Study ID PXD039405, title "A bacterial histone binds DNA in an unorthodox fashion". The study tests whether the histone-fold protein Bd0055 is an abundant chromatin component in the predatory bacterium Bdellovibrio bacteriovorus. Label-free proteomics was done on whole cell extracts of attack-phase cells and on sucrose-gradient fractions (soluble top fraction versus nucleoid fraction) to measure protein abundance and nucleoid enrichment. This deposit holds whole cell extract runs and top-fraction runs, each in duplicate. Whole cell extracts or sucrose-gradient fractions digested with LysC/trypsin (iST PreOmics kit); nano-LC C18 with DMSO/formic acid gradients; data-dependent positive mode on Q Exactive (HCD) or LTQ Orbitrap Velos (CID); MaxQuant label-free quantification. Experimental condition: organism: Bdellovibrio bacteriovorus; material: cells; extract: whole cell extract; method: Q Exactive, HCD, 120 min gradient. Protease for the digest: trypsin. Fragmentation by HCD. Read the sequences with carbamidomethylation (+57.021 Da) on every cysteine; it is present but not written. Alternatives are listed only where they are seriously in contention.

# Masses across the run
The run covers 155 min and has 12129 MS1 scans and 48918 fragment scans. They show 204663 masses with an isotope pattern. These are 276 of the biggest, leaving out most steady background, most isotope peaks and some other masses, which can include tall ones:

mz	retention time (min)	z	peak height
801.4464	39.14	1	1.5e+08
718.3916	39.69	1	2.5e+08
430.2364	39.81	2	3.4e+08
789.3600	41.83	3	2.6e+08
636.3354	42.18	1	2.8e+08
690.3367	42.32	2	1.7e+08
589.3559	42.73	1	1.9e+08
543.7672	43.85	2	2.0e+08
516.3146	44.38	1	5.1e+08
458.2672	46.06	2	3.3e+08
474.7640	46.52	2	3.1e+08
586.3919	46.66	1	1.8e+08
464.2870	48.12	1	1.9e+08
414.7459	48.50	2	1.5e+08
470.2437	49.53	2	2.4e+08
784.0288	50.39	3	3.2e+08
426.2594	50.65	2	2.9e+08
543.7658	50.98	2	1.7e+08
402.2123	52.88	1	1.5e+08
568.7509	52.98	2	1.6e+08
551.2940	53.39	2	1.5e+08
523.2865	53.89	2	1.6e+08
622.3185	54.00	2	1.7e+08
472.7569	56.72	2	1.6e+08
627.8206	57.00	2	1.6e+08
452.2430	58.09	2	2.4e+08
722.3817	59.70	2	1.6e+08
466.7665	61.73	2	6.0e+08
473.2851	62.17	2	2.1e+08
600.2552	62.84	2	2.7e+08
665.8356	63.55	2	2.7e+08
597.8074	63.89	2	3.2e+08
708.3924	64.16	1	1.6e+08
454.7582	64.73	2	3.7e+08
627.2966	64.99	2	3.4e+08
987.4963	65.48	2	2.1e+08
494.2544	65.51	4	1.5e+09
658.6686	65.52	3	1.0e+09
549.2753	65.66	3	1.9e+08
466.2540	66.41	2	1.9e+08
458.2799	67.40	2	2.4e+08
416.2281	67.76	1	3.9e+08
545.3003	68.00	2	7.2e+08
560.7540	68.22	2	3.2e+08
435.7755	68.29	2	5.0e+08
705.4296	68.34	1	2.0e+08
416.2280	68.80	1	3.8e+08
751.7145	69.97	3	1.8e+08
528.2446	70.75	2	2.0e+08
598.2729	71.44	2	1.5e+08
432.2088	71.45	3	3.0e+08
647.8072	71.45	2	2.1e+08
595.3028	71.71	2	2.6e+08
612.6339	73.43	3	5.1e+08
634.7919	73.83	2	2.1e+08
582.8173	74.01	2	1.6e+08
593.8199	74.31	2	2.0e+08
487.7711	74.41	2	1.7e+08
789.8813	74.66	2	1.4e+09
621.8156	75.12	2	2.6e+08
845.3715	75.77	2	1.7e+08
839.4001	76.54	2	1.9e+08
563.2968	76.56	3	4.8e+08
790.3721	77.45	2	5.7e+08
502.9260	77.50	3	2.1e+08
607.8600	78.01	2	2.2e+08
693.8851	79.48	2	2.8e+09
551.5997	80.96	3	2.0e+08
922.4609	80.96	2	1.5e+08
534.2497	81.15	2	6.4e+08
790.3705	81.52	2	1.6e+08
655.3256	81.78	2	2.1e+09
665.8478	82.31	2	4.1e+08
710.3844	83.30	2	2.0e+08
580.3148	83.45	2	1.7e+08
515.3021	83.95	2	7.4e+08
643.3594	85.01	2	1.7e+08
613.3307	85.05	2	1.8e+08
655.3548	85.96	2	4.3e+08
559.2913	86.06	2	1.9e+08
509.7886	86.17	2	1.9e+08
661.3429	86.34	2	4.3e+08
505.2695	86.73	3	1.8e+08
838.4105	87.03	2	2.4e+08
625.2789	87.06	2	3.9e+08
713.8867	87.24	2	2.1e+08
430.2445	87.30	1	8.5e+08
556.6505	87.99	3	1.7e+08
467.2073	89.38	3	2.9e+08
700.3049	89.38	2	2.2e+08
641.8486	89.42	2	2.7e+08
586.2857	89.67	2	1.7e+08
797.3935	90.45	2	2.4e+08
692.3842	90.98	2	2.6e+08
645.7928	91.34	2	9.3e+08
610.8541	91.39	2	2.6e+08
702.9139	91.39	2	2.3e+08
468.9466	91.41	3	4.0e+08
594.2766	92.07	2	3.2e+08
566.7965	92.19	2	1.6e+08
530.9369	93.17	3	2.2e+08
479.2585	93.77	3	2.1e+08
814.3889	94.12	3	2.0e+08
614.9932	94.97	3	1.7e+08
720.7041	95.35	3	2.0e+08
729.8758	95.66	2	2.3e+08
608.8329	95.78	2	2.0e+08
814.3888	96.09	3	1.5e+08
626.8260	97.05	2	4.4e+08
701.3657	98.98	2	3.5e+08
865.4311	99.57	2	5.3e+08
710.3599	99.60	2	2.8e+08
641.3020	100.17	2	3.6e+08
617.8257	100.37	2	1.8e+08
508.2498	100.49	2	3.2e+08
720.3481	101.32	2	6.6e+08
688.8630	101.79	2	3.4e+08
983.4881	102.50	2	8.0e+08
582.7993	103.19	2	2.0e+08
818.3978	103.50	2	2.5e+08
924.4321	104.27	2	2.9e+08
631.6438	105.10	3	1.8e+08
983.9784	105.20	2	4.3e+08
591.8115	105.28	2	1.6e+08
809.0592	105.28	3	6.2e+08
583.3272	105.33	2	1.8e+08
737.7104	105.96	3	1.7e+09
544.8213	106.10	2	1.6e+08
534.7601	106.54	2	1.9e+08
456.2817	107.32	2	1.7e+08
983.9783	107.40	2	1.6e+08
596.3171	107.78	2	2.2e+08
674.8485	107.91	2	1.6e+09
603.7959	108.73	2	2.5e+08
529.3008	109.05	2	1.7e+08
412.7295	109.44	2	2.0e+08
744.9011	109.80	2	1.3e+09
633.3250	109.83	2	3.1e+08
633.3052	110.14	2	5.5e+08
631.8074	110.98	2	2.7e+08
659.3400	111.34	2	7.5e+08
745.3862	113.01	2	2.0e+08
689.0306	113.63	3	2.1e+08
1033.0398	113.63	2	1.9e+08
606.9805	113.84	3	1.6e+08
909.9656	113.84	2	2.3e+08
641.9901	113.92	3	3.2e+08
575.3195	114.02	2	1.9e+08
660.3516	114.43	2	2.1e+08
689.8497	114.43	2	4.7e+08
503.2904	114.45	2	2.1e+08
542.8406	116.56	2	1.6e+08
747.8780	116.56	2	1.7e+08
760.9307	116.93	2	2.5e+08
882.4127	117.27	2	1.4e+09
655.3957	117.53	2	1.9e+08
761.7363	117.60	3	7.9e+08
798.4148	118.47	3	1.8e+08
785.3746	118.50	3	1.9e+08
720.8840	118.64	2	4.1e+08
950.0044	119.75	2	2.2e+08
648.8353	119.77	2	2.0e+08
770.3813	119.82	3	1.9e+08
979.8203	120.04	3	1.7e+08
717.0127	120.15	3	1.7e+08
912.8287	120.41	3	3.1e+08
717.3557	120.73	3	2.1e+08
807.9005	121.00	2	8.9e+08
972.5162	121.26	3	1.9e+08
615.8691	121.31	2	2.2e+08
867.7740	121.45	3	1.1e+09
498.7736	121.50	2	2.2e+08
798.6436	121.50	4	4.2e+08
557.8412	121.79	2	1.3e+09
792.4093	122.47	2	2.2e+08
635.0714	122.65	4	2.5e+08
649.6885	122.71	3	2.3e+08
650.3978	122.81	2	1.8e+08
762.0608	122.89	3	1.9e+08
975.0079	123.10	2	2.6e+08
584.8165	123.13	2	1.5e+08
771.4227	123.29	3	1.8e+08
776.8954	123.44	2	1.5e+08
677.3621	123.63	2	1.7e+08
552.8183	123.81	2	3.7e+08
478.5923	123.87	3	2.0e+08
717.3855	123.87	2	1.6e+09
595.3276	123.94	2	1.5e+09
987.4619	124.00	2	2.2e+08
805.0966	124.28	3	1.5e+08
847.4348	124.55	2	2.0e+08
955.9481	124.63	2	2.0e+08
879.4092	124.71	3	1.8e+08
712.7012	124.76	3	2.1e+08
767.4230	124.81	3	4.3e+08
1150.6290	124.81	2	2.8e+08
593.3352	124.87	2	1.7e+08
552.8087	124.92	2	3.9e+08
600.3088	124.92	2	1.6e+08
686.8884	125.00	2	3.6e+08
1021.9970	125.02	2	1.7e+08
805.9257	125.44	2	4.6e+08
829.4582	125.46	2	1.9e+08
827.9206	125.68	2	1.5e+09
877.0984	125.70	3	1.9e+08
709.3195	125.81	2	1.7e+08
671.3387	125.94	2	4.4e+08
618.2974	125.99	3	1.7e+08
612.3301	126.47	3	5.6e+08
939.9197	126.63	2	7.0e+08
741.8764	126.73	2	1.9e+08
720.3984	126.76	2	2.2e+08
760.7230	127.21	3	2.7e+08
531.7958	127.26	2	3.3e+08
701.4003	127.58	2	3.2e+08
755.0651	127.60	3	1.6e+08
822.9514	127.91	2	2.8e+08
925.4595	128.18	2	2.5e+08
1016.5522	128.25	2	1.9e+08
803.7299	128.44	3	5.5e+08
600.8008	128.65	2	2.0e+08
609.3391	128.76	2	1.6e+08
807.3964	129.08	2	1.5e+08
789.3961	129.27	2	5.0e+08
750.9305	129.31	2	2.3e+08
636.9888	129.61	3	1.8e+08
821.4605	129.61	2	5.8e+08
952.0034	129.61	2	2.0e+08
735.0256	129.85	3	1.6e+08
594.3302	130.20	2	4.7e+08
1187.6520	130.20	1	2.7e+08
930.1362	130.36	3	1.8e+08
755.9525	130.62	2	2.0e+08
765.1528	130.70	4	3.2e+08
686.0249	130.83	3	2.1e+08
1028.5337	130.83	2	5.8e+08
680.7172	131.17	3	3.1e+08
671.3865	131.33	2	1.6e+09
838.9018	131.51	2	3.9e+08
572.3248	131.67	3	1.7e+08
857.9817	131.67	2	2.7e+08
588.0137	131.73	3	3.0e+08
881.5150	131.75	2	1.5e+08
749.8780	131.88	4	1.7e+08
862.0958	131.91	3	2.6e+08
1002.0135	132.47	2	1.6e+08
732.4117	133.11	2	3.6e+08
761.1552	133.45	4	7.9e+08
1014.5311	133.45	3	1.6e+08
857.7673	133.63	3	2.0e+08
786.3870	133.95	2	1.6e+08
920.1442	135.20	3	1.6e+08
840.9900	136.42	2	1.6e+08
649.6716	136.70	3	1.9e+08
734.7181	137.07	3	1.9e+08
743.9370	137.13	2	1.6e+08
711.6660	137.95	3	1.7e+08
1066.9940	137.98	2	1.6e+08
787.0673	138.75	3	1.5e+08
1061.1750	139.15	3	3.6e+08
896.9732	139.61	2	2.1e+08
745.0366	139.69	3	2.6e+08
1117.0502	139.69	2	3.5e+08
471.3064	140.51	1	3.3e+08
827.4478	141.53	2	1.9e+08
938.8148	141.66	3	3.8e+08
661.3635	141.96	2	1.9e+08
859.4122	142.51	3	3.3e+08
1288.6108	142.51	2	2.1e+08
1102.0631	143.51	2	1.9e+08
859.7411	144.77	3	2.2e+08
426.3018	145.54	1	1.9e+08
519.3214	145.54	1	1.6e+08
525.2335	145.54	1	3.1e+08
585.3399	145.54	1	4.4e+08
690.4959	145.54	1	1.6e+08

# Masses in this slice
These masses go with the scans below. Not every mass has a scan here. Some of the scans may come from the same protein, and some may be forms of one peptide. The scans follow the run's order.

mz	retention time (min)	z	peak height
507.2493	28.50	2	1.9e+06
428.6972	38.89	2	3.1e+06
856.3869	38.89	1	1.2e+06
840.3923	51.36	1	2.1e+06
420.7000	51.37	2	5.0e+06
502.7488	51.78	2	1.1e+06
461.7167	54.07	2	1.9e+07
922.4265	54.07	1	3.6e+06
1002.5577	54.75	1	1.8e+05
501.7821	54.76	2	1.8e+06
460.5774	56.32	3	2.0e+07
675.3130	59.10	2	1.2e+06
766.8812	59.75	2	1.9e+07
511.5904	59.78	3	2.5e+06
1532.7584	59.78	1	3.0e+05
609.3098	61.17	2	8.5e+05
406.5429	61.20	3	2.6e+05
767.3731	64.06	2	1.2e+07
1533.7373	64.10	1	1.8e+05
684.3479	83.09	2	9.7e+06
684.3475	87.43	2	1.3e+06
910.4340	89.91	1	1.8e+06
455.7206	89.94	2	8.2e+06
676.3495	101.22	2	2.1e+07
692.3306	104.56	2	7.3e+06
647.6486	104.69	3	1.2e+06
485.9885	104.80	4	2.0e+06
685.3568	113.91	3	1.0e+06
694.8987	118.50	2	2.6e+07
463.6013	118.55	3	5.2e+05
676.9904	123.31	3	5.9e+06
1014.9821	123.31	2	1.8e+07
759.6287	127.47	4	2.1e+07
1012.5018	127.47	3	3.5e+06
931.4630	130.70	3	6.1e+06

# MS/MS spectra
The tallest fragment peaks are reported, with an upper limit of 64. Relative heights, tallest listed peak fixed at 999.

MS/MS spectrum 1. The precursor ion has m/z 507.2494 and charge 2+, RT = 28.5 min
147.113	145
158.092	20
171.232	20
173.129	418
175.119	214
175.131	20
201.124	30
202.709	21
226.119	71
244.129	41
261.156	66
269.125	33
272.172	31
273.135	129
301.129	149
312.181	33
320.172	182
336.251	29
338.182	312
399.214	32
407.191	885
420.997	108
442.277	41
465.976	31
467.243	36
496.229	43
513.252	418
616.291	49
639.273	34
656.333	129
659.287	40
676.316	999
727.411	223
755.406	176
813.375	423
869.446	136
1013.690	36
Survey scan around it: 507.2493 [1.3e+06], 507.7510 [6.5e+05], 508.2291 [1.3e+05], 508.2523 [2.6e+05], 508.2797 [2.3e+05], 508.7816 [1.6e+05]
Peptide: SIHYNSHR
Reliability: 99%
Source protein: Nitrogen fixation specific regulatory protein NifA (nifA, Q6MRD2)
Explained peaks:
158.092  y1-17
173.129  a2
175.119  y1
201.124  b2
273.135  internal HY-28
301.129  internal HY
312.181  y2
320.172  b3-18
338.182  b3
399.214  y3
407.191  y6^2
496.229  y4-17
513.252  y4
659.287  y5-17
676.316  y5
813.375  y6

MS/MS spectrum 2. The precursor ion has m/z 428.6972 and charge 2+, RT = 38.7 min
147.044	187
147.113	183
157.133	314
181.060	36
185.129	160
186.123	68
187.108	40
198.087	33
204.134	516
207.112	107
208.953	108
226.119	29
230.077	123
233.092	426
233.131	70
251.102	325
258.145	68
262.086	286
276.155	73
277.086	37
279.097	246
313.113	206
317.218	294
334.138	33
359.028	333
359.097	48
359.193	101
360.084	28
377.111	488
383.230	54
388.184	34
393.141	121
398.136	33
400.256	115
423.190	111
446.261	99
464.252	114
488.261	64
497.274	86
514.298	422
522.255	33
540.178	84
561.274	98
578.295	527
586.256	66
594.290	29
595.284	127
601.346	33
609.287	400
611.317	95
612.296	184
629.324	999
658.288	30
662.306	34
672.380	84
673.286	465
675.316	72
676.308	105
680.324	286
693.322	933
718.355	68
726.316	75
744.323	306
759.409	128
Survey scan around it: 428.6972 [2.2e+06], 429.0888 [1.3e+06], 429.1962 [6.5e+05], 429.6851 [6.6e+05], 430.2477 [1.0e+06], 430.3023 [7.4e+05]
Peptide: YDNM[Oxidation]IGK
Reliability: 99%
Source protein: Nitrogen fixation specific regulatory protein NifA (nifA, Q6MRD2)
Explained peaks:
147.113  y1
186.123  y2-18
187.108  y2-17
204.134  y2
251.102  a2
279.097  b2
317.218  y3
377.111  internal DNM[Oxidation]
393.141  b3
400.256  y4-64
464.252  y4
514.298  y5-64
540.178  b4
561.274  y5-17
578.295  y5
629.324  y6-64
675.316  y6-18
693.322  y6

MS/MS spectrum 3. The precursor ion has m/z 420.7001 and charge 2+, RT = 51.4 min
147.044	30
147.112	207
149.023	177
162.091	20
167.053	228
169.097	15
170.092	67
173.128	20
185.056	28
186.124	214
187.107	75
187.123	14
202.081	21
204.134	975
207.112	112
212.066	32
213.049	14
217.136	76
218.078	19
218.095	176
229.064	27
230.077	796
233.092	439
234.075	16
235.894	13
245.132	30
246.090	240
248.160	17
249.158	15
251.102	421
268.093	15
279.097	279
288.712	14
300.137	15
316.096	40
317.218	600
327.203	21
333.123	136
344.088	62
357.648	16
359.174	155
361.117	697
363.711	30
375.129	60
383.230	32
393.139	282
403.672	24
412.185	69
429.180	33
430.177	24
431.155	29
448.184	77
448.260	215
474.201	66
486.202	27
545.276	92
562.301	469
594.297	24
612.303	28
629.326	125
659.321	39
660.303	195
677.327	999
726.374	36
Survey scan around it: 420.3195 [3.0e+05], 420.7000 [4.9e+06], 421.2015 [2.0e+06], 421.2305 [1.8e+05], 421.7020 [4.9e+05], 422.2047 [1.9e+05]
Compared with scan 2, the neutral mass is about 15.99 Da lighter. Recurring here: that scan's b2, b3, y1, y2 and y3. Moved by the same mass: that scan's y4 to 448.260, y5 to 562.301, y6 to 677.327.
Peptide: YDNMIGK
Reliability: 99%
Source protein: Nitrogen fixation specific regulatory protein NifA (nifA, Q6MRD2)
Explained peaks:
147.112  y1
186.124  y2-18
187.107  y2-17
202.081  internal DN-28
204.134  y2
217.136  internal MI-28
218.095  internal NM-28
230.077  internal DN
245.132  internal MI
246.090  internal NM
251.102  a2
279.097  b2
317.218  y3
359.174  internal NMI
361.117  internal DNM
375.129  b3-18
393.139  b3
412.185  precursor-17^2
448.260  y4
474.201  internal DNMI
545.276  y5-17
562.301  y5
659.321  y6-18
660.303  y6-17
677.327  y6

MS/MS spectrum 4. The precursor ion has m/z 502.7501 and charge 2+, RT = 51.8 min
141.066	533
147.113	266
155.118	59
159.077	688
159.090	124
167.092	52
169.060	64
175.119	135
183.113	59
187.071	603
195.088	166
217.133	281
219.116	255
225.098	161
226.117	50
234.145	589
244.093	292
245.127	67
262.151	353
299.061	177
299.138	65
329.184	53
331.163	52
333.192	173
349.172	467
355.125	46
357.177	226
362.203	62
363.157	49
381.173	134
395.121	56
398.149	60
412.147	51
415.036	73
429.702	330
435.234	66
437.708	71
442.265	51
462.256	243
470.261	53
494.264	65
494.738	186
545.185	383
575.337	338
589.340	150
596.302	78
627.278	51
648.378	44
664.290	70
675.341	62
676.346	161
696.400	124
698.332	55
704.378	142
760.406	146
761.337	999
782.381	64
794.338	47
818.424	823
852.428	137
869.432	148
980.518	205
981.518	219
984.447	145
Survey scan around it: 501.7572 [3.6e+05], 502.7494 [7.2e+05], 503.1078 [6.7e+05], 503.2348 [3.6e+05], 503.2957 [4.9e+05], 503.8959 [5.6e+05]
Peptide: GEGGELIDSK
Reliability: 99%
Source protein: L-aspartate oxidase (nadB, Q6MIM7)
Explained peaks:
147.113  y1
159.077  a2
169.060  b2-18
187.071  b2
234.145  y2
244.093  b3
331.163  y3-18
349.172  y3
357.177  internal GGEL
412.147  b5-18
462.256  y4
575.337  y5
704.378  y6
818.424  y8

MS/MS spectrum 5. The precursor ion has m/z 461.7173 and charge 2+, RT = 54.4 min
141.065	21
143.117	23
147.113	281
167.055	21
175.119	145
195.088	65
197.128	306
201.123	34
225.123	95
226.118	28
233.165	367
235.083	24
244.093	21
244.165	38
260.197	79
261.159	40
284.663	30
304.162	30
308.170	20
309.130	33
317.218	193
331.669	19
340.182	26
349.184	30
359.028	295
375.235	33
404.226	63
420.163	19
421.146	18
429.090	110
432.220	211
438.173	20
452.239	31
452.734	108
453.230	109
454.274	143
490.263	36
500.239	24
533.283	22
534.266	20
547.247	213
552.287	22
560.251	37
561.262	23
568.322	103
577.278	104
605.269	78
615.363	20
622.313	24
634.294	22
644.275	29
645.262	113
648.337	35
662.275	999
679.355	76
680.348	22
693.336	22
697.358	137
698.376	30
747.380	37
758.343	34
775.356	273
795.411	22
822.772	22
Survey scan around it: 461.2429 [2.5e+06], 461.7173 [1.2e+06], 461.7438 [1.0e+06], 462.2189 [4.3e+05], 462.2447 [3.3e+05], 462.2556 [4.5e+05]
Peptide: FLDDQER
Reliability: 99%
Source protein: Nitrogen fixation specific regulatory protein NifA (nifA, Q6MRD2)
Explained peaks:
175.119  y1
233.165  a2
244.093  internal DQ
261.159  b2
304.162  y2
432.220  y3
547.247  y4
662.275  y5
775.356  y6

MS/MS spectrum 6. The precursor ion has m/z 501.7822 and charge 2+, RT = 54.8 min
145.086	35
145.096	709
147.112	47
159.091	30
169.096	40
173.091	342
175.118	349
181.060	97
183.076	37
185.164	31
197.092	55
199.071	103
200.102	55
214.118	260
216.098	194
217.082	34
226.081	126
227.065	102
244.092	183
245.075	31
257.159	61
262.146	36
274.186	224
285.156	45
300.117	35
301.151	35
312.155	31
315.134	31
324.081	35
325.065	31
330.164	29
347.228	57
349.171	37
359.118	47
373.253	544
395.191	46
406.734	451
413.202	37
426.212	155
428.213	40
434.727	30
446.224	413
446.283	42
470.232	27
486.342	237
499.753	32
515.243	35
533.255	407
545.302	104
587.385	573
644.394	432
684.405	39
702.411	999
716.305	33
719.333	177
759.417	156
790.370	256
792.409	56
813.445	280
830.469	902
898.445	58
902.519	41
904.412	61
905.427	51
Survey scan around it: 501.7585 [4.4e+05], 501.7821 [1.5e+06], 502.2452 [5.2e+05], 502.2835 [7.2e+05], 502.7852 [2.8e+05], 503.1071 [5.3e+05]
Peptide: TAQDTIVVR
Reliability: 99%
Source protein: L-aspartate oxidase (nadB, Q6MIM7)
Explained peaks:
145.096  a2
173.091  b2
175.118  y1
199.071  internal DT-18
200.102  internal AQ
216.098  internal QD-28
217.082  internal DT
244.092  internal QD
257.159  y2-17
274.186  y2
301.151  b3
312.155  internal DTI-18
330.164  internal DTI
373.253  y3
406.734  y7-18^2
486.342  y4
587.385  y5
684.405  y6-18
702.411  y6
813.445  y7-17
830.469  y7

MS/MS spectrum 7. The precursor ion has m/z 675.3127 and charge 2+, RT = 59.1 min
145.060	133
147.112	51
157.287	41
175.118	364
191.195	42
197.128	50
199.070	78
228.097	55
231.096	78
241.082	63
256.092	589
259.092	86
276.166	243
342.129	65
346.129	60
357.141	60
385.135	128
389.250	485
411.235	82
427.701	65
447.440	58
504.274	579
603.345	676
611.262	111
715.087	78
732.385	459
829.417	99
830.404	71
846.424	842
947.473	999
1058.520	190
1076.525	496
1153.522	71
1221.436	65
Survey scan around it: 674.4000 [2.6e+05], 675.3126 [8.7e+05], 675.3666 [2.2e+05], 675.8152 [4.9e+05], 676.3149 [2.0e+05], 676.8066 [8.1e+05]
Peptide: GSEETNEVDLTR
Reliability: 99%
Source protein: L-aspartate oxidase (nadB, Q6MIM7)
Explained peaks:
145.060  b2
175.118  y1
231.096  internal ET
241.082  internal EE-18
256.092  b3-18
259.092  internal EE
276.166  y2
385.135  b4-18
389.250  y3
504.274  y4
603.345  y5
732.385  y6
846.424  y7
947.473  y8
1058.520  y9-18
1076.525  y9

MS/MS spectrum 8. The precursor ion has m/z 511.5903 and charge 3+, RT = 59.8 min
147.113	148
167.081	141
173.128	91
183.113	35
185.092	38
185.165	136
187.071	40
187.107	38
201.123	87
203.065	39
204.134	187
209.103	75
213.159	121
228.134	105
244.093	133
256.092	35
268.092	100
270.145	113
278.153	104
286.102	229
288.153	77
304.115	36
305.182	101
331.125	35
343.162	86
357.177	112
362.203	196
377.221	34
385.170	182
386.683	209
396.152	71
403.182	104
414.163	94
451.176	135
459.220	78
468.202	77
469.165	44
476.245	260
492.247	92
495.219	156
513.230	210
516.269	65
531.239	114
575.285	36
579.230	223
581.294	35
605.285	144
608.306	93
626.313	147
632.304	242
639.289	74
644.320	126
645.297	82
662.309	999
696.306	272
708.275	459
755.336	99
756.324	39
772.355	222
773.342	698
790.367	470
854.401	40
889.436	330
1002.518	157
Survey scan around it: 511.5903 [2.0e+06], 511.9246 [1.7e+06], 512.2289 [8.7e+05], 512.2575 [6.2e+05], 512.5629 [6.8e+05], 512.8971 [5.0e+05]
Peptide: GADSTVLVQGENGTGK
Reliability: 99%
Source protein: Nitrogen fixation specific regulatory protein NifA (nifA, Q6MRD2)
Explained peaks:
147.113  y1
173.128  internal TV-28
183.113  internal TV-18
185.165  internal VL-28
187.071  internal AD
187.107  y2-17
201.123  internal TV
203.065  internal DS
204.134  y2
213.159  internal VL
228.134  internal VQ
244.093  b3
286.102  internal DST-18
288.153  y3-17
304.115  internal DST
305.182  y3
331.125  b4
362.203  y4
386.683  y8-18^2
403.182  internal DSTV
414.163  b5-18
459.220  y5-17
476.245  y5
513.230  b6-18
531.239  b6
605.285  y6
626.313  b7-18
644.320  b7
662.309  y7
772.355  y8-18
773.342  y8-17
790.367  y8
889.436  y9
1002.518  y10

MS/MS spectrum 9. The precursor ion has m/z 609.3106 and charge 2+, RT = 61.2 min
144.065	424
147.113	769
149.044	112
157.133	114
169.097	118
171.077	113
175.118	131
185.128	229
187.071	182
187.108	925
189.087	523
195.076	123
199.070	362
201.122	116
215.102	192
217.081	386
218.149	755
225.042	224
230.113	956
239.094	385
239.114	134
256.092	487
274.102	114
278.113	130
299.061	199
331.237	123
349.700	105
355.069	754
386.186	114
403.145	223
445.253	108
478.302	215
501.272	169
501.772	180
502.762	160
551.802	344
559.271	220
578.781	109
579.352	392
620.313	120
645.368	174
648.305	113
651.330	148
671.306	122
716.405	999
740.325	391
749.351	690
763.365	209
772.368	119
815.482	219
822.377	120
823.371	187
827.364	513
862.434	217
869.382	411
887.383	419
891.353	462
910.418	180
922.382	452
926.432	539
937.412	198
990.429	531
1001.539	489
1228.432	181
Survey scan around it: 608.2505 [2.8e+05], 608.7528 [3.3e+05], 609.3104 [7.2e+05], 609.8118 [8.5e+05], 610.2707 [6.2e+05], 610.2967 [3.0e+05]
Peptide: DTGEVHTFIAK
Reliability: 99%
Source protein: L-aspartate oxidase (nadB, Q6MIM7)
Explained peaks:
147.113  y1
157.133  internal IA-28
185.128  internal IA
187.071  internal GE
189.087  a2
199.070  b2-18
201.122  y2-17
217.081  b2
218.149  y2
239.114  internal HT
256.092  b3-18
274.102  b3
331.237  y3
349.700  y6-18^2
403.145  b4
478.302  y4
501.272  y9^2
501.772  y9^2 iso1
551.802  y10^2
579.352  y5
716.405  y6
740.325  b7
815.482  y7
869.382  b8-18
887.383  b8
1001.539  y9

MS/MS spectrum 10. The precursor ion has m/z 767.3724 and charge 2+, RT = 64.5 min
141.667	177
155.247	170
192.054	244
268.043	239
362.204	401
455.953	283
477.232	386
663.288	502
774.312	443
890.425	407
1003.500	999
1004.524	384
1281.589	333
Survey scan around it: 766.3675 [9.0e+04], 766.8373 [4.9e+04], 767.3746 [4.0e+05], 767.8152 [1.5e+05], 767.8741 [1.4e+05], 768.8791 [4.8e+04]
Compared with scan 8, the neutral mass is about 0.98 Da heavier. Shared peaks include scan 8's y4. Moved by the same mass: scan 8's y5 to 477.232, y7 to 663.288, y9 to 890.425, y10 to 1003.500.
Peptide: GADSTVLVQGEN[Deamidated]GTGK
Reliability: 90%
Source protein: Nitrogen fixation specific regulatory protein NifA (nifA, Q6MRD2)
Explained peaks:
362.204  y4
477.232  y5
663.288  y7
890.425  y9
1003.500  y10

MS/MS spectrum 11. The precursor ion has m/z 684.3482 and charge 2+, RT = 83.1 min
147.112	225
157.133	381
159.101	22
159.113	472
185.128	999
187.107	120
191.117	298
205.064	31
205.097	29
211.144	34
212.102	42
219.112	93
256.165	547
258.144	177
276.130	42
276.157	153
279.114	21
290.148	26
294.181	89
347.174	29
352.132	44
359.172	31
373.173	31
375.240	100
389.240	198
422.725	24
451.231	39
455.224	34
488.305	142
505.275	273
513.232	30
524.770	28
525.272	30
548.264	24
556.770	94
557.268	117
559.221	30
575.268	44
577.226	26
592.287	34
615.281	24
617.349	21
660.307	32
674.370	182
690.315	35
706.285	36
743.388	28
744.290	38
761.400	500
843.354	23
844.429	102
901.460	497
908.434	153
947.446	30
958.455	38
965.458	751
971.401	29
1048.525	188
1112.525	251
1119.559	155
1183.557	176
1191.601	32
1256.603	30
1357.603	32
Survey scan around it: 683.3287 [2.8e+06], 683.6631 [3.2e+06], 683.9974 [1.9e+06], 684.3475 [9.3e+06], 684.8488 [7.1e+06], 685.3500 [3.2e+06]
Peptide: LAAFGM[Oxidation]SGEVIEK
Reliability: 99%
Source protein: Nitrogen fixation specific regulatory protein NifA (nifA, Q6MRD2)
Explained peaks:
147.112  y1
157.133  a2
185.128  b2
191.117  internal AF-28
205.064  internal GM[Oxidation]
205.097  internal FG
219.112  internal AF
256.165  b3
258.144  y2-18
276.157  y2
290.148  internal AAF
352.132  internal FGM[Oxidation]
373.173  internal SGEV
389.240  y3
488.305  y4
524.770  y10-64^2
525.272  y10-64^2 iso1
556.770  y10^2
557.268  y10^2 iso1
592.287  y11^2
617.349  y5
674.370  y6
743.388  y7-18
761.400  y7
901.460  y9-64
908.434  y8
947.446  y9-18
965.458  y9
1048.525  y10-64
1112.525  y10
1119.559  y11-64
1183.557  y11

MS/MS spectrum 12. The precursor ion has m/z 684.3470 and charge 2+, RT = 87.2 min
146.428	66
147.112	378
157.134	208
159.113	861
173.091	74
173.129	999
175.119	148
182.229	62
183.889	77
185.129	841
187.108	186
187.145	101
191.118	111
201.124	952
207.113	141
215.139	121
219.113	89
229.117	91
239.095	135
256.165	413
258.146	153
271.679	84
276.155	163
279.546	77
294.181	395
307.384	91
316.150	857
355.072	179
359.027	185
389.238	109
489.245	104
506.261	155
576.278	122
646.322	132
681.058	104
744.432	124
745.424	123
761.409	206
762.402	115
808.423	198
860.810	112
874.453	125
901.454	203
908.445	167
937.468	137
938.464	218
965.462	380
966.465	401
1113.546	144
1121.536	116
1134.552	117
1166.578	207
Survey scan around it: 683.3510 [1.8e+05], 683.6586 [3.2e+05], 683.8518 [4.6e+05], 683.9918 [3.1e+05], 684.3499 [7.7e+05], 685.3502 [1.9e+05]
The same precursor as scan 11, but 4 min later. The peaks in common include that scan's b2, b3, y1, y2, y3, y7, y8 and y9.
Peptide: LAAFGM[Oxidation]SGEVIEK
Reliability: 99%
Source protein: Nitrogen fixation specific regulatory protein NifA (nifA, Q6MRD2)
Explained peaks:
147.112  y1
157.134  a2
185.129  b2
256.165  b3
258.146  y2-18
276.155  y2
389.238  y3
761.409  y7
908.445  y8
965.462  y9
966.465  y9 iso1

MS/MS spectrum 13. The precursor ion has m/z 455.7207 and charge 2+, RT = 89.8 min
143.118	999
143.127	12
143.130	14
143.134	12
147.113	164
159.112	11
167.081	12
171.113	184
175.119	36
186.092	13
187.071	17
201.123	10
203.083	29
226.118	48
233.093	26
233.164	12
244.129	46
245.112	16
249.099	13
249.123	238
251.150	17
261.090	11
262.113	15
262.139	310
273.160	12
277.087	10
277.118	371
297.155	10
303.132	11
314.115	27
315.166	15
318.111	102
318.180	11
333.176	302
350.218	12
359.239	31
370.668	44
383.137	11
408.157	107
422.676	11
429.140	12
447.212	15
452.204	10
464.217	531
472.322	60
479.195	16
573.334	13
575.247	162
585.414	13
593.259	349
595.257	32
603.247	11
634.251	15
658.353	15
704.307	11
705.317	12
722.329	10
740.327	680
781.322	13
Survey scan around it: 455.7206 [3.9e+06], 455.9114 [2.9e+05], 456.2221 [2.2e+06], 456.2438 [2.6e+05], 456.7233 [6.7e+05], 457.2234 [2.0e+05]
Peptide: GLFEMADK
Reliability: 99%
Source protein: Nitrogen fixation specific regulatory protein NifA (nifA, Q6MRD2)
Explained peaks:
143.118  a2
147.113  y1
171.113  b2
187.071  internal AD
203.083  internal MA
233.093  internal EM-28
244.129  y2-18
245.112  y2-17
249.123  internal FE-28
261.090  internal EM
262.139  y2
277.118  internal FE
315.166  y3-18
318.111  internal MAD
318.180  b3
333.176  y3
370.668  y6^2
408.157  internal FEM
447.212  precursor-17^2
464.217  y4
479.195  internal FEMA
575.247  y5-18
593.259  y5
740.327  y6
Another precursor seems to contribute: KM[Oxidation]DENFLLIAR/3 at m/z 455.91, with y1 175.119, y3 359.239, y4 472.322, b5 634.251, b6 781.322

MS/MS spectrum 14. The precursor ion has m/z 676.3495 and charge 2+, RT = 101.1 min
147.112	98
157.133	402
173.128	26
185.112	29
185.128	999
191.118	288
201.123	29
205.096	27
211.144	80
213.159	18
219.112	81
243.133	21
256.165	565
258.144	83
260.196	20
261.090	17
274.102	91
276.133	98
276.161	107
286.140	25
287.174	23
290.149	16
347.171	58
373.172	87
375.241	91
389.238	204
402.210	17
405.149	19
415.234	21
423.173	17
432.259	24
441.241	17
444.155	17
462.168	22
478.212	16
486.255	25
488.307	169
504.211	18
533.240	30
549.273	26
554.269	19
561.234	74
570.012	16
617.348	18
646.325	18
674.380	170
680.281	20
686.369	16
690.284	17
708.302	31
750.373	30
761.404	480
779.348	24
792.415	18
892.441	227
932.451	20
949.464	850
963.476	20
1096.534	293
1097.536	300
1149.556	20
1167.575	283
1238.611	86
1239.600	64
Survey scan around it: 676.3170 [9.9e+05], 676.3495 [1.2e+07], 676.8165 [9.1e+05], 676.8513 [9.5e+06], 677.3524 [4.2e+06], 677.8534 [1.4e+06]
Against scan 12, the neutral mass is about 15.99 Da lighter. The peaks in common include that scan's b2, b3, y1, y2, y3 and y7. Shifted by that mass: that scan's y8 to 892.441, y9 to 949.464.
Peptide: LAAFGMSGEVIEK
Reliability: 99%
Source protein: Nitrogen fixation specific regulatory protein NifA (nifA, Q6MRD2)
Explained peaks:
147.112  y1
157.133  a2
185.128  b2
191.118  internal AF-28
205.096  internal FG
213.159  internal VI
219.112  internal AF
243.133  internal IE
256.165  b3
258.144  y2-18
274.102  internal SGE
276.133  internal AFG
276.161  y2
286.140  internal GEV
290.149  internal AAF
347.171  internal AAFG
373.172  internal SGEV
389.238  y3
488.307  y4
617.348  y5
674.380  y6
761.404  y7
892.441  y8
932.451  y9-17
949.464  y9
1096.534  y10
1097.536  y10 iso1
1149.556  y11-18
1167.575  y11
1238.611  y12

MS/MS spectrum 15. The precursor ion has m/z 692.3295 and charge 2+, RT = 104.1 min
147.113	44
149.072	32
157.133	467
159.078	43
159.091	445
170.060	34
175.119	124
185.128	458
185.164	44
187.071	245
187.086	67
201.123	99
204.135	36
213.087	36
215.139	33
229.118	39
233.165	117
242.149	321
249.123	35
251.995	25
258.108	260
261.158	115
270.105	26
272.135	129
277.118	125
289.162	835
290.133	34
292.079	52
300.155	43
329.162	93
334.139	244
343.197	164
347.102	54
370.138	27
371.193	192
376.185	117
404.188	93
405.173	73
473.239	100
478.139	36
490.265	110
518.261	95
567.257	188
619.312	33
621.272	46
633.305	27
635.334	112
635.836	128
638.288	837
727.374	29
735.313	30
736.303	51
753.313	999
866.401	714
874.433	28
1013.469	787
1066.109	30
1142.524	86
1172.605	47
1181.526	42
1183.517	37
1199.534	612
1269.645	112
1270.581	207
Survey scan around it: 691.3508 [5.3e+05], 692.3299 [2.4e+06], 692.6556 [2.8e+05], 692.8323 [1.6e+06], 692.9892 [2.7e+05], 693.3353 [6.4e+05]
Peptide: unidentified

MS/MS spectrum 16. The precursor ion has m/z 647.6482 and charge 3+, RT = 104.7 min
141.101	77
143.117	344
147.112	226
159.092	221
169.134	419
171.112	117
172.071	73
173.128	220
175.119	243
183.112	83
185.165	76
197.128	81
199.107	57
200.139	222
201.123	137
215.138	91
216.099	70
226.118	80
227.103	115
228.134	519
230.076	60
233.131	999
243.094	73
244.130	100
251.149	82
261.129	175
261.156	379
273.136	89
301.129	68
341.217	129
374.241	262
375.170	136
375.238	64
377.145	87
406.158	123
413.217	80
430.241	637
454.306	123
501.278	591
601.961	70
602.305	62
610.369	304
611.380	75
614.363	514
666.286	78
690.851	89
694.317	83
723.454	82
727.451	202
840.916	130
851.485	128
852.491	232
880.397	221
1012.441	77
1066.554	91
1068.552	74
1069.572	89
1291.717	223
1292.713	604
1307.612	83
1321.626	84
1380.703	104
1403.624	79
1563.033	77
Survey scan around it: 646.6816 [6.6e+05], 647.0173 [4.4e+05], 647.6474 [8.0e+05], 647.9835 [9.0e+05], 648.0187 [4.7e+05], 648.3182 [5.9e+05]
Peptide: M[Oxidation]INWDEFEHIHVINK
Reliability: 98%
Source protein: Nitrogen fixation specific regulatory protein NifA (nifA, Q6MRD2)
Explained peaks:
147.112  y1
159.092  imm. W
197.128  b2-64
233.131  a2
244.130  y2-17
261.129  b2
261.156  y2
374.241  y3
375.170  b3
610.369  y5
666.286  b10^2
690.851  y11^2
723.454  y6
840.916  y13^2
1380.703  y11

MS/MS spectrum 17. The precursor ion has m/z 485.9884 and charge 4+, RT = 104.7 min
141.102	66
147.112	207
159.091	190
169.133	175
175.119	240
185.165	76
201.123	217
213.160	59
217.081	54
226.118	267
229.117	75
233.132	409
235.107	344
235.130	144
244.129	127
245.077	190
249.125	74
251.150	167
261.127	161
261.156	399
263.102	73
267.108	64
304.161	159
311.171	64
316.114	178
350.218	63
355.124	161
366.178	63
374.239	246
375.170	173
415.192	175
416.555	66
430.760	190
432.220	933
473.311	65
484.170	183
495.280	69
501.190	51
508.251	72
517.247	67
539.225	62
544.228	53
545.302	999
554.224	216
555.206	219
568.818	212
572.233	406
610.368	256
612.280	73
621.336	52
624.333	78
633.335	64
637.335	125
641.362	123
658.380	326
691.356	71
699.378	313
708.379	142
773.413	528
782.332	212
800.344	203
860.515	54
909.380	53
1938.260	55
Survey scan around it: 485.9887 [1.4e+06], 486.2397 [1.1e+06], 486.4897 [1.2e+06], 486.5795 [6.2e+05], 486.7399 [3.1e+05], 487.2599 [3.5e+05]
The same neutral mass as scan 16, at another charge and at about the same time. Shared peaks include scan 16's b2, b3, y1, y2, y3 and y5.
Peptide: M[Oxidation]INWDEFEHIHVINK
Reliability: 99%
Source protein: Nitrogen fixation specific regulatory protein NifA (nifA, Q6MRD2)
Explained peaks:
147.112  y1
159.091  imm. W
233.132  a2
244.129  y2-17
261.127  b2
261.156  y2
311.171  b3-64
350.218  internal IHV
374.239  y3
375.170  b3
430.760  y7^2
473.311  y4
495.280  y8^2
544.228  b4-17
568.818  y9^2
610.368  y5
612.280  b5-64
624.333  y10-18^2
633.335  y10^2
860.515  y7

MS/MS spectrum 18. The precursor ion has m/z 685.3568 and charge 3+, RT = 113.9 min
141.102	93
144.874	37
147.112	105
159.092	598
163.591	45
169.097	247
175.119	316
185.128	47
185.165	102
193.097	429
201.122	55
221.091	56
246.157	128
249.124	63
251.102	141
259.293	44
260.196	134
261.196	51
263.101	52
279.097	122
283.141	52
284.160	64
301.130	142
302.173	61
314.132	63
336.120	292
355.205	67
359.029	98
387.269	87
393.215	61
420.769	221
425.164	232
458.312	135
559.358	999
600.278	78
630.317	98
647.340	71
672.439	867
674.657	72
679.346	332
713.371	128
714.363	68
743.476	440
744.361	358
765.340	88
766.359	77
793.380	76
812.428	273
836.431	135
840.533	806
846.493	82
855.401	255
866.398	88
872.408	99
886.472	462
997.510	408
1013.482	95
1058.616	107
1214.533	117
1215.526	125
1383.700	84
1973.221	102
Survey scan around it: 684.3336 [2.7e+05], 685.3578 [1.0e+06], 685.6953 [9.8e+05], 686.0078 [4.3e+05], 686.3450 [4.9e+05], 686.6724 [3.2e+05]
Peptide: GYDSDKVTFSNPAITALVR
Reliability: 99%
Source protein: Nitrogen fixation specific regulatory protein NifA (nifA, Q6MRD2)
Explained peaks:
141.102  internal PA-28
169.097  internal PA
175.119  y1
185.128  internal AI
193.097  a2
201.122  internal VT
221.091  b2
249.124  internal TF
251.102  internal YD-28
279.097  internal YD
283.141  internal NPA
336.120  b3
387.269  y3
420.769  y8^2
458.312  y4
559.358  y5
672.439  y6
679.346  precursor-18^3
743.476  y7
765.340  b7
840.533  y8
866.398  b8
1214.533  b11
1215.526  b11 iso1
Another precursor seems to contribute: FDLHSLVANWQNSSTHAK/3 at m/z 685.67, with y1 147.112, b2 263.101, b5 600.278, y6 630.317, y7 744.361, b7 812.428, b9 997.510

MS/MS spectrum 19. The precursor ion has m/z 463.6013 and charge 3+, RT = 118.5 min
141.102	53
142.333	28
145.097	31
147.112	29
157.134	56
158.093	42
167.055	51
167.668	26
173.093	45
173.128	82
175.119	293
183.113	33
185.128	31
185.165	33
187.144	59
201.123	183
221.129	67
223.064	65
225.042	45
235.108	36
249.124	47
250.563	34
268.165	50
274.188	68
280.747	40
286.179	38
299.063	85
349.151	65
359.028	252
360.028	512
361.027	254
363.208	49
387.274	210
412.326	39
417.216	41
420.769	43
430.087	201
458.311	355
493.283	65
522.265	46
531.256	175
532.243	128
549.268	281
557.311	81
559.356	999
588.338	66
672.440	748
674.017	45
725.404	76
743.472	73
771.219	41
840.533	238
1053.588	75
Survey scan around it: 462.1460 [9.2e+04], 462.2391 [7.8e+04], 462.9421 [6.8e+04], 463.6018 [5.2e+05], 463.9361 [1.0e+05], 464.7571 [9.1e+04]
Against scan 18, the neutral mass is about 665.27 Da lighter. The peaks in common include scan 18's y1, y3, y4, y5, y6, y7, y8 and y8^2. Moved by the same mass: that scan's b11 to 549.268 (b5 here).
Peptide: VTFSNPAITALVR
Reliability: 99%
Source protein: Nitrogen fixation specific regulatory protein NifA (nifA, Q6MRD2)
Explained peaks:
145.097  internal TA-28
157.134  internal AI-28
158.093  y1-17
173.093  internal TA
173.128  a2
175.119  y1
183.113  b2-18
185.128  internal AI
201.123  b2
221.129  internal TF-28
235.108  internal FS
249.124  internal TF
268.165  internal AIT-18
274.188  y2
286.179  internal AIT
349.151  internal FSN
387.274  y3
417.216  b4-18
420.769  y8^2
458.311  y4
531.256  b5-18
532.243  b5-17
549.268  b5
559.356  y5
672.440  y6
743.472  y7
840.533  y8

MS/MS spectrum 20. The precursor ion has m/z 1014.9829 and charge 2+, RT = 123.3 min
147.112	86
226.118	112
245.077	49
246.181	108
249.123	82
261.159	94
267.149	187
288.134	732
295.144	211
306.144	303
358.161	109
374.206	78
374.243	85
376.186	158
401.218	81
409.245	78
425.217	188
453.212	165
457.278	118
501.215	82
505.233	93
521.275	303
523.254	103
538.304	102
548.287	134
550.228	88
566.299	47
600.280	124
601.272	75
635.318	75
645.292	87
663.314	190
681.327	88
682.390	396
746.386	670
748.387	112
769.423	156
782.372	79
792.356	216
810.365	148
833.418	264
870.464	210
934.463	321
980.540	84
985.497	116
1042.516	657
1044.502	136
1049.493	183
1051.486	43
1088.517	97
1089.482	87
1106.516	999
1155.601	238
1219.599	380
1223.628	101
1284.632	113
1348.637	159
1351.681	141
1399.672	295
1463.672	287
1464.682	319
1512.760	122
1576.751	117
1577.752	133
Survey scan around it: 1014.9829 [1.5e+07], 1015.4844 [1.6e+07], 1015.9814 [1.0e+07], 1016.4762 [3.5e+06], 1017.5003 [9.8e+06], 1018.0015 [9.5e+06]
Peptide: GTFFLDEIGDTSPQM[Oxidation]QVK
Reliability: 99%
Source protein: Nitrogen fixation specific regulatory protein NifA (nifA, Q6MRD2)
Explained peaks:
147.112  y1
226.118  internal PQ
245.077  internal DE
246.181  y2
249.123  internal TF
261.159  internal FL
267.149  internal FF-28
288.134  b3-18
295.144  internal FF
306.144  b3
358.161  internal LDE
374.243  y3
376.186  internal FLD
425.217  a4
453.212  b4
457.278  y4-64
501.215  internal PQM[Oxidation]Q
505.233  internal FLDE
521.275  y4
523.254  internal FFLD
538.304  a5
548.287  b5-18
566.299  b5
600.280  internal PQM[Oxidation]QV
663.314  b6-18
681.327  b6
682.390  y6-64
746.386  y6
769.423  y7-64
782.372  a7
792.356  b7-18
810.365  b7
833.418  y7
870.464  y8-64
934.463  y8
985.497  y9-64
1042.516  y10-64
1049.493  y9
1089.482  y10-17
1106.516  y10
1155.601  y11-64
1219.599  y11
1348.637  y12
1399.672  y13-64
1463.672  y13
1464.682  y13 iso1
1512.760  y14-64
1576.751  y14
1577.752  y14 iso1

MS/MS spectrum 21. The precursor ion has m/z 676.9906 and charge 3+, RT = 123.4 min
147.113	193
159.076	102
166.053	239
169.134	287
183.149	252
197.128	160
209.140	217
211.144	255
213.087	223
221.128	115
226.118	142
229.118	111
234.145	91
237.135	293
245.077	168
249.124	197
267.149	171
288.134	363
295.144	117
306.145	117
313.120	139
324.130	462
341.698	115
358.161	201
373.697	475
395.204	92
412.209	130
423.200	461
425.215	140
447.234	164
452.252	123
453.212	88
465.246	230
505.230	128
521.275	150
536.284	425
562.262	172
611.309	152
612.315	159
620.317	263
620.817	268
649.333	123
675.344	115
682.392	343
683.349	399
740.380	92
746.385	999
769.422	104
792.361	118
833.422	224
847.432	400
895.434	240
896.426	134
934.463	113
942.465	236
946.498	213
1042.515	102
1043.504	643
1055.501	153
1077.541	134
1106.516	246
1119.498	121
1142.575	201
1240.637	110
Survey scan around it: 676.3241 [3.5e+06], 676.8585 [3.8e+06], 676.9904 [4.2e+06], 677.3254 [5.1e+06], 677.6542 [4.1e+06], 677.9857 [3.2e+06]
The same neutral mass as scan 20, at another charge and at about the same time. Recurring here: that scan's b3, b4, y1, y4, y6, y7, y8 and y10.
Peptide: GTFFLDEIGDTSPQM[Oxidation]QVK
Reliability: 99%
Source protein: Nitrogen fixation specific regulatory protein NifA (nifA, Q6MRD2)
Explained peaks:
147.113  y1
159.076  b2
288.134  b3-18
306.145  b3
341.698  y6-64^2
358.161  internal LDE
373.697  y6^2
425.215  a4
453.212  b4
505.230  internal FLDE
521.275  y4
649.333  y5
682.392  y6-64
746.385  y6
769.422  y7-64
792.361  b7-18
833.422  y7
934.463  y8
1042.515  y10-64
1106.516  y10
Another precursor seems to contribute: DAHVIFPDPMGATGNTMVTAIDHYK/4 at m/z 676.07, with b3 324.130, b4 423.200, y3 447.234, b5 536.284, y4 562.262, y5 675.344, b6 683.349, y7 847.432, b8 895.434, y8 946.498, y9 1077.541

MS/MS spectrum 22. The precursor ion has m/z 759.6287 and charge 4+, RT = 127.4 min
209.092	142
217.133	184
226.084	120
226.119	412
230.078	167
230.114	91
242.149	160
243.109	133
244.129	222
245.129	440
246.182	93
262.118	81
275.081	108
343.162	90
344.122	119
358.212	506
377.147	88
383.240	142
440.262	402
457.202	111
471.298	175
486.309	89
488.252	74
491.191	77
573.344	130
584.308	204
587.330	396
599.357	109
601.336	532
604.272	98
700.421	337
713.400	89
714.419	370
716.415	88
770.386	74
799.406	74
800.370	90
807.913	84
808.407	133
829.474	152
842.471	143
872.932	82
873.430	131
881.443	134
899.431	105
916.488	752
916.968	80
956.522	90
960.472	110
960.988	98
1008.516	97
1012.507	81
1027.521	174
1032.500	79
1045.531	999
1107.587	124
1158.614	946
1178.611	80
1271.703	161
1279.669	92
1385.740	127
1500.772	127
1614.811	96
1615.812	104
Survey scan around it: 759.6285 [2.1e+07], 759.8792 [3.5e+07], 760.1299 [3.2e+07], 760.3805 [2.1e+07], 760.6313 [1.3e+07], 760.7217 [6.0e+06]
Peptide: DKPFIIQNCSAFNDNLLESELFGHVK
Reliability: 99%
Source protein: Nitrogen fixation specific regulatory protein NifA (nifA, Q6MRD2)
Explained peaks:
217.133  internal PF-28
226.119  b2-18
230.078  internal ND
242.149  internal IQ
243.109  internal QN
244.129  b2
245.129  internal PF
246.182  y2
262.118  internal FN
275.081  internal NC
343.162  internal DNL
344.122  internal NDN
358.212  internal PFI
377.147  internal FND
383.240  y3
440.262  y4
457.202  internal NDNL
471.298  internal PFII
486.309  internal KPFI
488.252  b4
491.191  internal FNDN
584.308  b5-17
587.330  y5
599.357  internal PFIIQ
601.336  b5
700.421  y6
713.400  internal PFIIQN
714.419  b6
799.406  y14-17^2
807.913  y14^2
842.471  b7
872.932  y15-17^2
873.430  y15-17^2 iso1
881.443  y15^2
916.488  y8
916.968  y16^2
956.522  b8
960.472  y17^2
1012.507  precursor^3
1027.521  y9-18
1045.531  y9
1158.614  y10
1271.703  y11
1385.740  y12
1500.772  y13
1614.811  y14
1615.812  y14 iso1

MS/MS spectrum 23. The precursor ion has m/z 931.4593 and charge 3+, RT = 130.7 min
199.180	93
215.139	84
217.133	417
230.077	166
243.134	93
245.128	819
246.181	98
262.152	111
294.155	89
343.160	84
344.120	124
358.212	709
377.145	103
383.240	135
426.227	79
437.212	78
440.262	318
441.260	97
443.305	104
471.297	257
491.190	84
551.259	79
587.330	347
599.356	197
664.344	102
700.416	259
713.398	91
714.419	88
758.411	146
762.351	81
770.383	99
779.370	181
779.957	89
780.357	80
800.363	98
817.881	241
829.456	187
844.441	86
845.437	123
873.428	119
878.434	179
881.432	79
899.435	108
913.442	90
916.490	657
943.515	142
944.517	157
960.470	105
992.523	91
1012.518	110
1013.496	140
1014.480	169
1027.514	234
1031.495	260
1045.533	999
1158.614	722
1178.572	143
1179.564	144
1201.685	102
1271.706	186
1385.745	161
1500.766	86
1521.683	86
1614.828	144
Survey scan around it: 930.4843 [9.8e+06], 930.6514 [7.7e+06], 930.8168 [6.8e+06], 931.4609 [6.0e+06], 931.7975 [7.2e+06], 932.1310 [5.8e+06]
Against scan 22, this peptide measures about 243.13 Da lighter. The peaks in common include scan 22's y6, y8, y9, y10, y11, y12, y13 and y14. Moved by the same mass: that scan's b4 to 245.128 (b2 here), b5 to 358.212 (b3 here), b6 to 471.297 (b4 here), b7 to 599.356 (b5 here), b8 to 713.398 (b6 here).
Peptide: PFIIQNCSAFNDNLLESELFGHVK
Reliability: 99%
Source protein: Nitrogen fixation specific regulatory protein NifA (nifA, Q6MRD2)
Explained peaks:
215.139  internal LE-28
217.133  a2
230.077  internal ND
243.134  internal LE
245.128  b2
246.181  y2
294.155  internal GHV
343.160  internal DNL
344.120  internal NDN
358.212  b3
377.145  internal FND
383.240  y3
440.262  y4
443.305  a4
471.297  b4
491.190  internal FNDN
587.330  y5
599.356  b5
700.416  y6
713.398  b6
829.456  y7
845.437  a7
873.428  b7
916.490  y8
960.470  b8
1013.496  b9-18
1014.480  b9-17
1027.514  y9-18
1031.495  b9
1045.533  y9
1158.614  y10
1178.572  b10
1271.706  y11
1385.745  y12
1500.766  y13
1521.683  b13
1614.828  y14

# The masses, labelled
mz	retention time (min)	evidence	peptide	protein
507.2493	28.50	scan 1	SIHYNSHR	nifA
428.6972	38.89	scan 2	YDNM[Oxidation]IGK	nifA
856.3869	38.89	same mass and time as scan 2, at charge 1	YDNM[Oxidation]IGK	nifA
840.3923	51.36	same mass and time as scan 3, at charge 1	YDNMIGK	nifA
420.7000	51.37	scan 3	YDNMIGK	nifA
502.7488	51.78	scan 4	GEGGELIDSK	nadB
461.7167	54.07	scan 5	FLDDQER	nifA
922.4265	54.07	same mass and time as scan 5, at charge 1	FLDDQER	nifA
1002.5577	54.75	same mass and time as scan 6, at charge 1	TAQDTIVVR	nadB
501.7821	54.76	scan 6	TAQDTIVVR	nadB
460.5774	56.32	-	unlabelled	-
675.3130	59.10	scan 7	GSEETNEVDLTR	nadB
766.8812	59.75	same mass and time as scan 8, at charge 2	GADSTVLVQGENGTGK	nifA
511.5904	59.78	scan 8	GADSTVLVQGENGTGK	nifA
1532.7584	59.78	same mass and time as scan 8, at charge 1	GADSTVLVQGENGTGK	nifA
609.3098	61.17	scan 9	DTGEVHTFIAK	nadB
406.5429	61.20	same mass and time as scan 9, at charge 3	DTGEVHTFIAK	nadB
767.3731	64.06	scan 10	GADSTVLVQGEN[Deamidated]GTGK	nifA
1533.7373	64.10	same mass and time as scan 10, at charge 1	GADSTVLVQGEN[Deamidated]GTGK	nifA
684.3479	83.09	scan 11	LAAFGM[Oxidation]SGEVIEK	nifA
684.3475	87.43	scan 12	LAAFGM[Oxidation]SGEVIEK	nifA
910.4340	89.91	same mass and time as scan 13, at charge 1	GLFEMADK	nifA
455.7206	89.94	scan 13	GLFEMADK	nifA
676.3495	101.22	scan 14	LAAFGMSGEVIEK	nifA
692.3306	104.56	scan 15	unlabelled	-
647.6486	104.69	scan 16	M[Oxidation]INWDEFEHIHVINK	nifA
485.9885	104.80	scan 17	M[Oxidation]INWDEFEHIHVINK	nifA
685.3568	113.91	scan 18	GYDSDKVTFSNPAITALVR	nifA
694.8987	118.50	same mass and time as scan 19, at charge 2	VTFSNPAITALVR	nifA
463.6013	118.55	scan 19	VTFSNPAITALVR	nifA
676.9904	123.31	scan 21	GTFFLDEIGDTSPQM[Oxidation]QVK	nifA
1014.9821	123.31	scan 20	GTFFLDEIGDTSPQM[Oxidation]QVK	nifA
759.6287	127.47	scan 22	DKPFIIQNCSAFNDNLLESELFGHVK	nifA
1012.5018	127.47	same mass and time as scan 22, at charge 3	DKPFIIQNCSAFNDNLLESELFGHVK	nifA
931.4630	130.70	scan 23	PFIIQNCSAFNDNLLESELFGHVK	nifA

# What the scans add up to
- Scans 1, 2, 3, 5, 8, 10, 11, 12, 13, 14, 16, 17, 18, 19, 20, 21, 22 and 23: 12 peptides of Nitrogen fixation specific regulatory protein NifA (nifA, Q6MRD2). These scans cover residues 18-32, 56-74, 149-161, 168-174, 215-221, 237-252, 258-265, 267-292 and 304-329 of its 535 residues.
- Scans 4, 6, 7 and 9: 4 peptides of L-aspartate oxidase (nadB, Q6MIM7). These scans cover residues 107-118, 188-198, 264-273 and 526-534 of its 537 residues.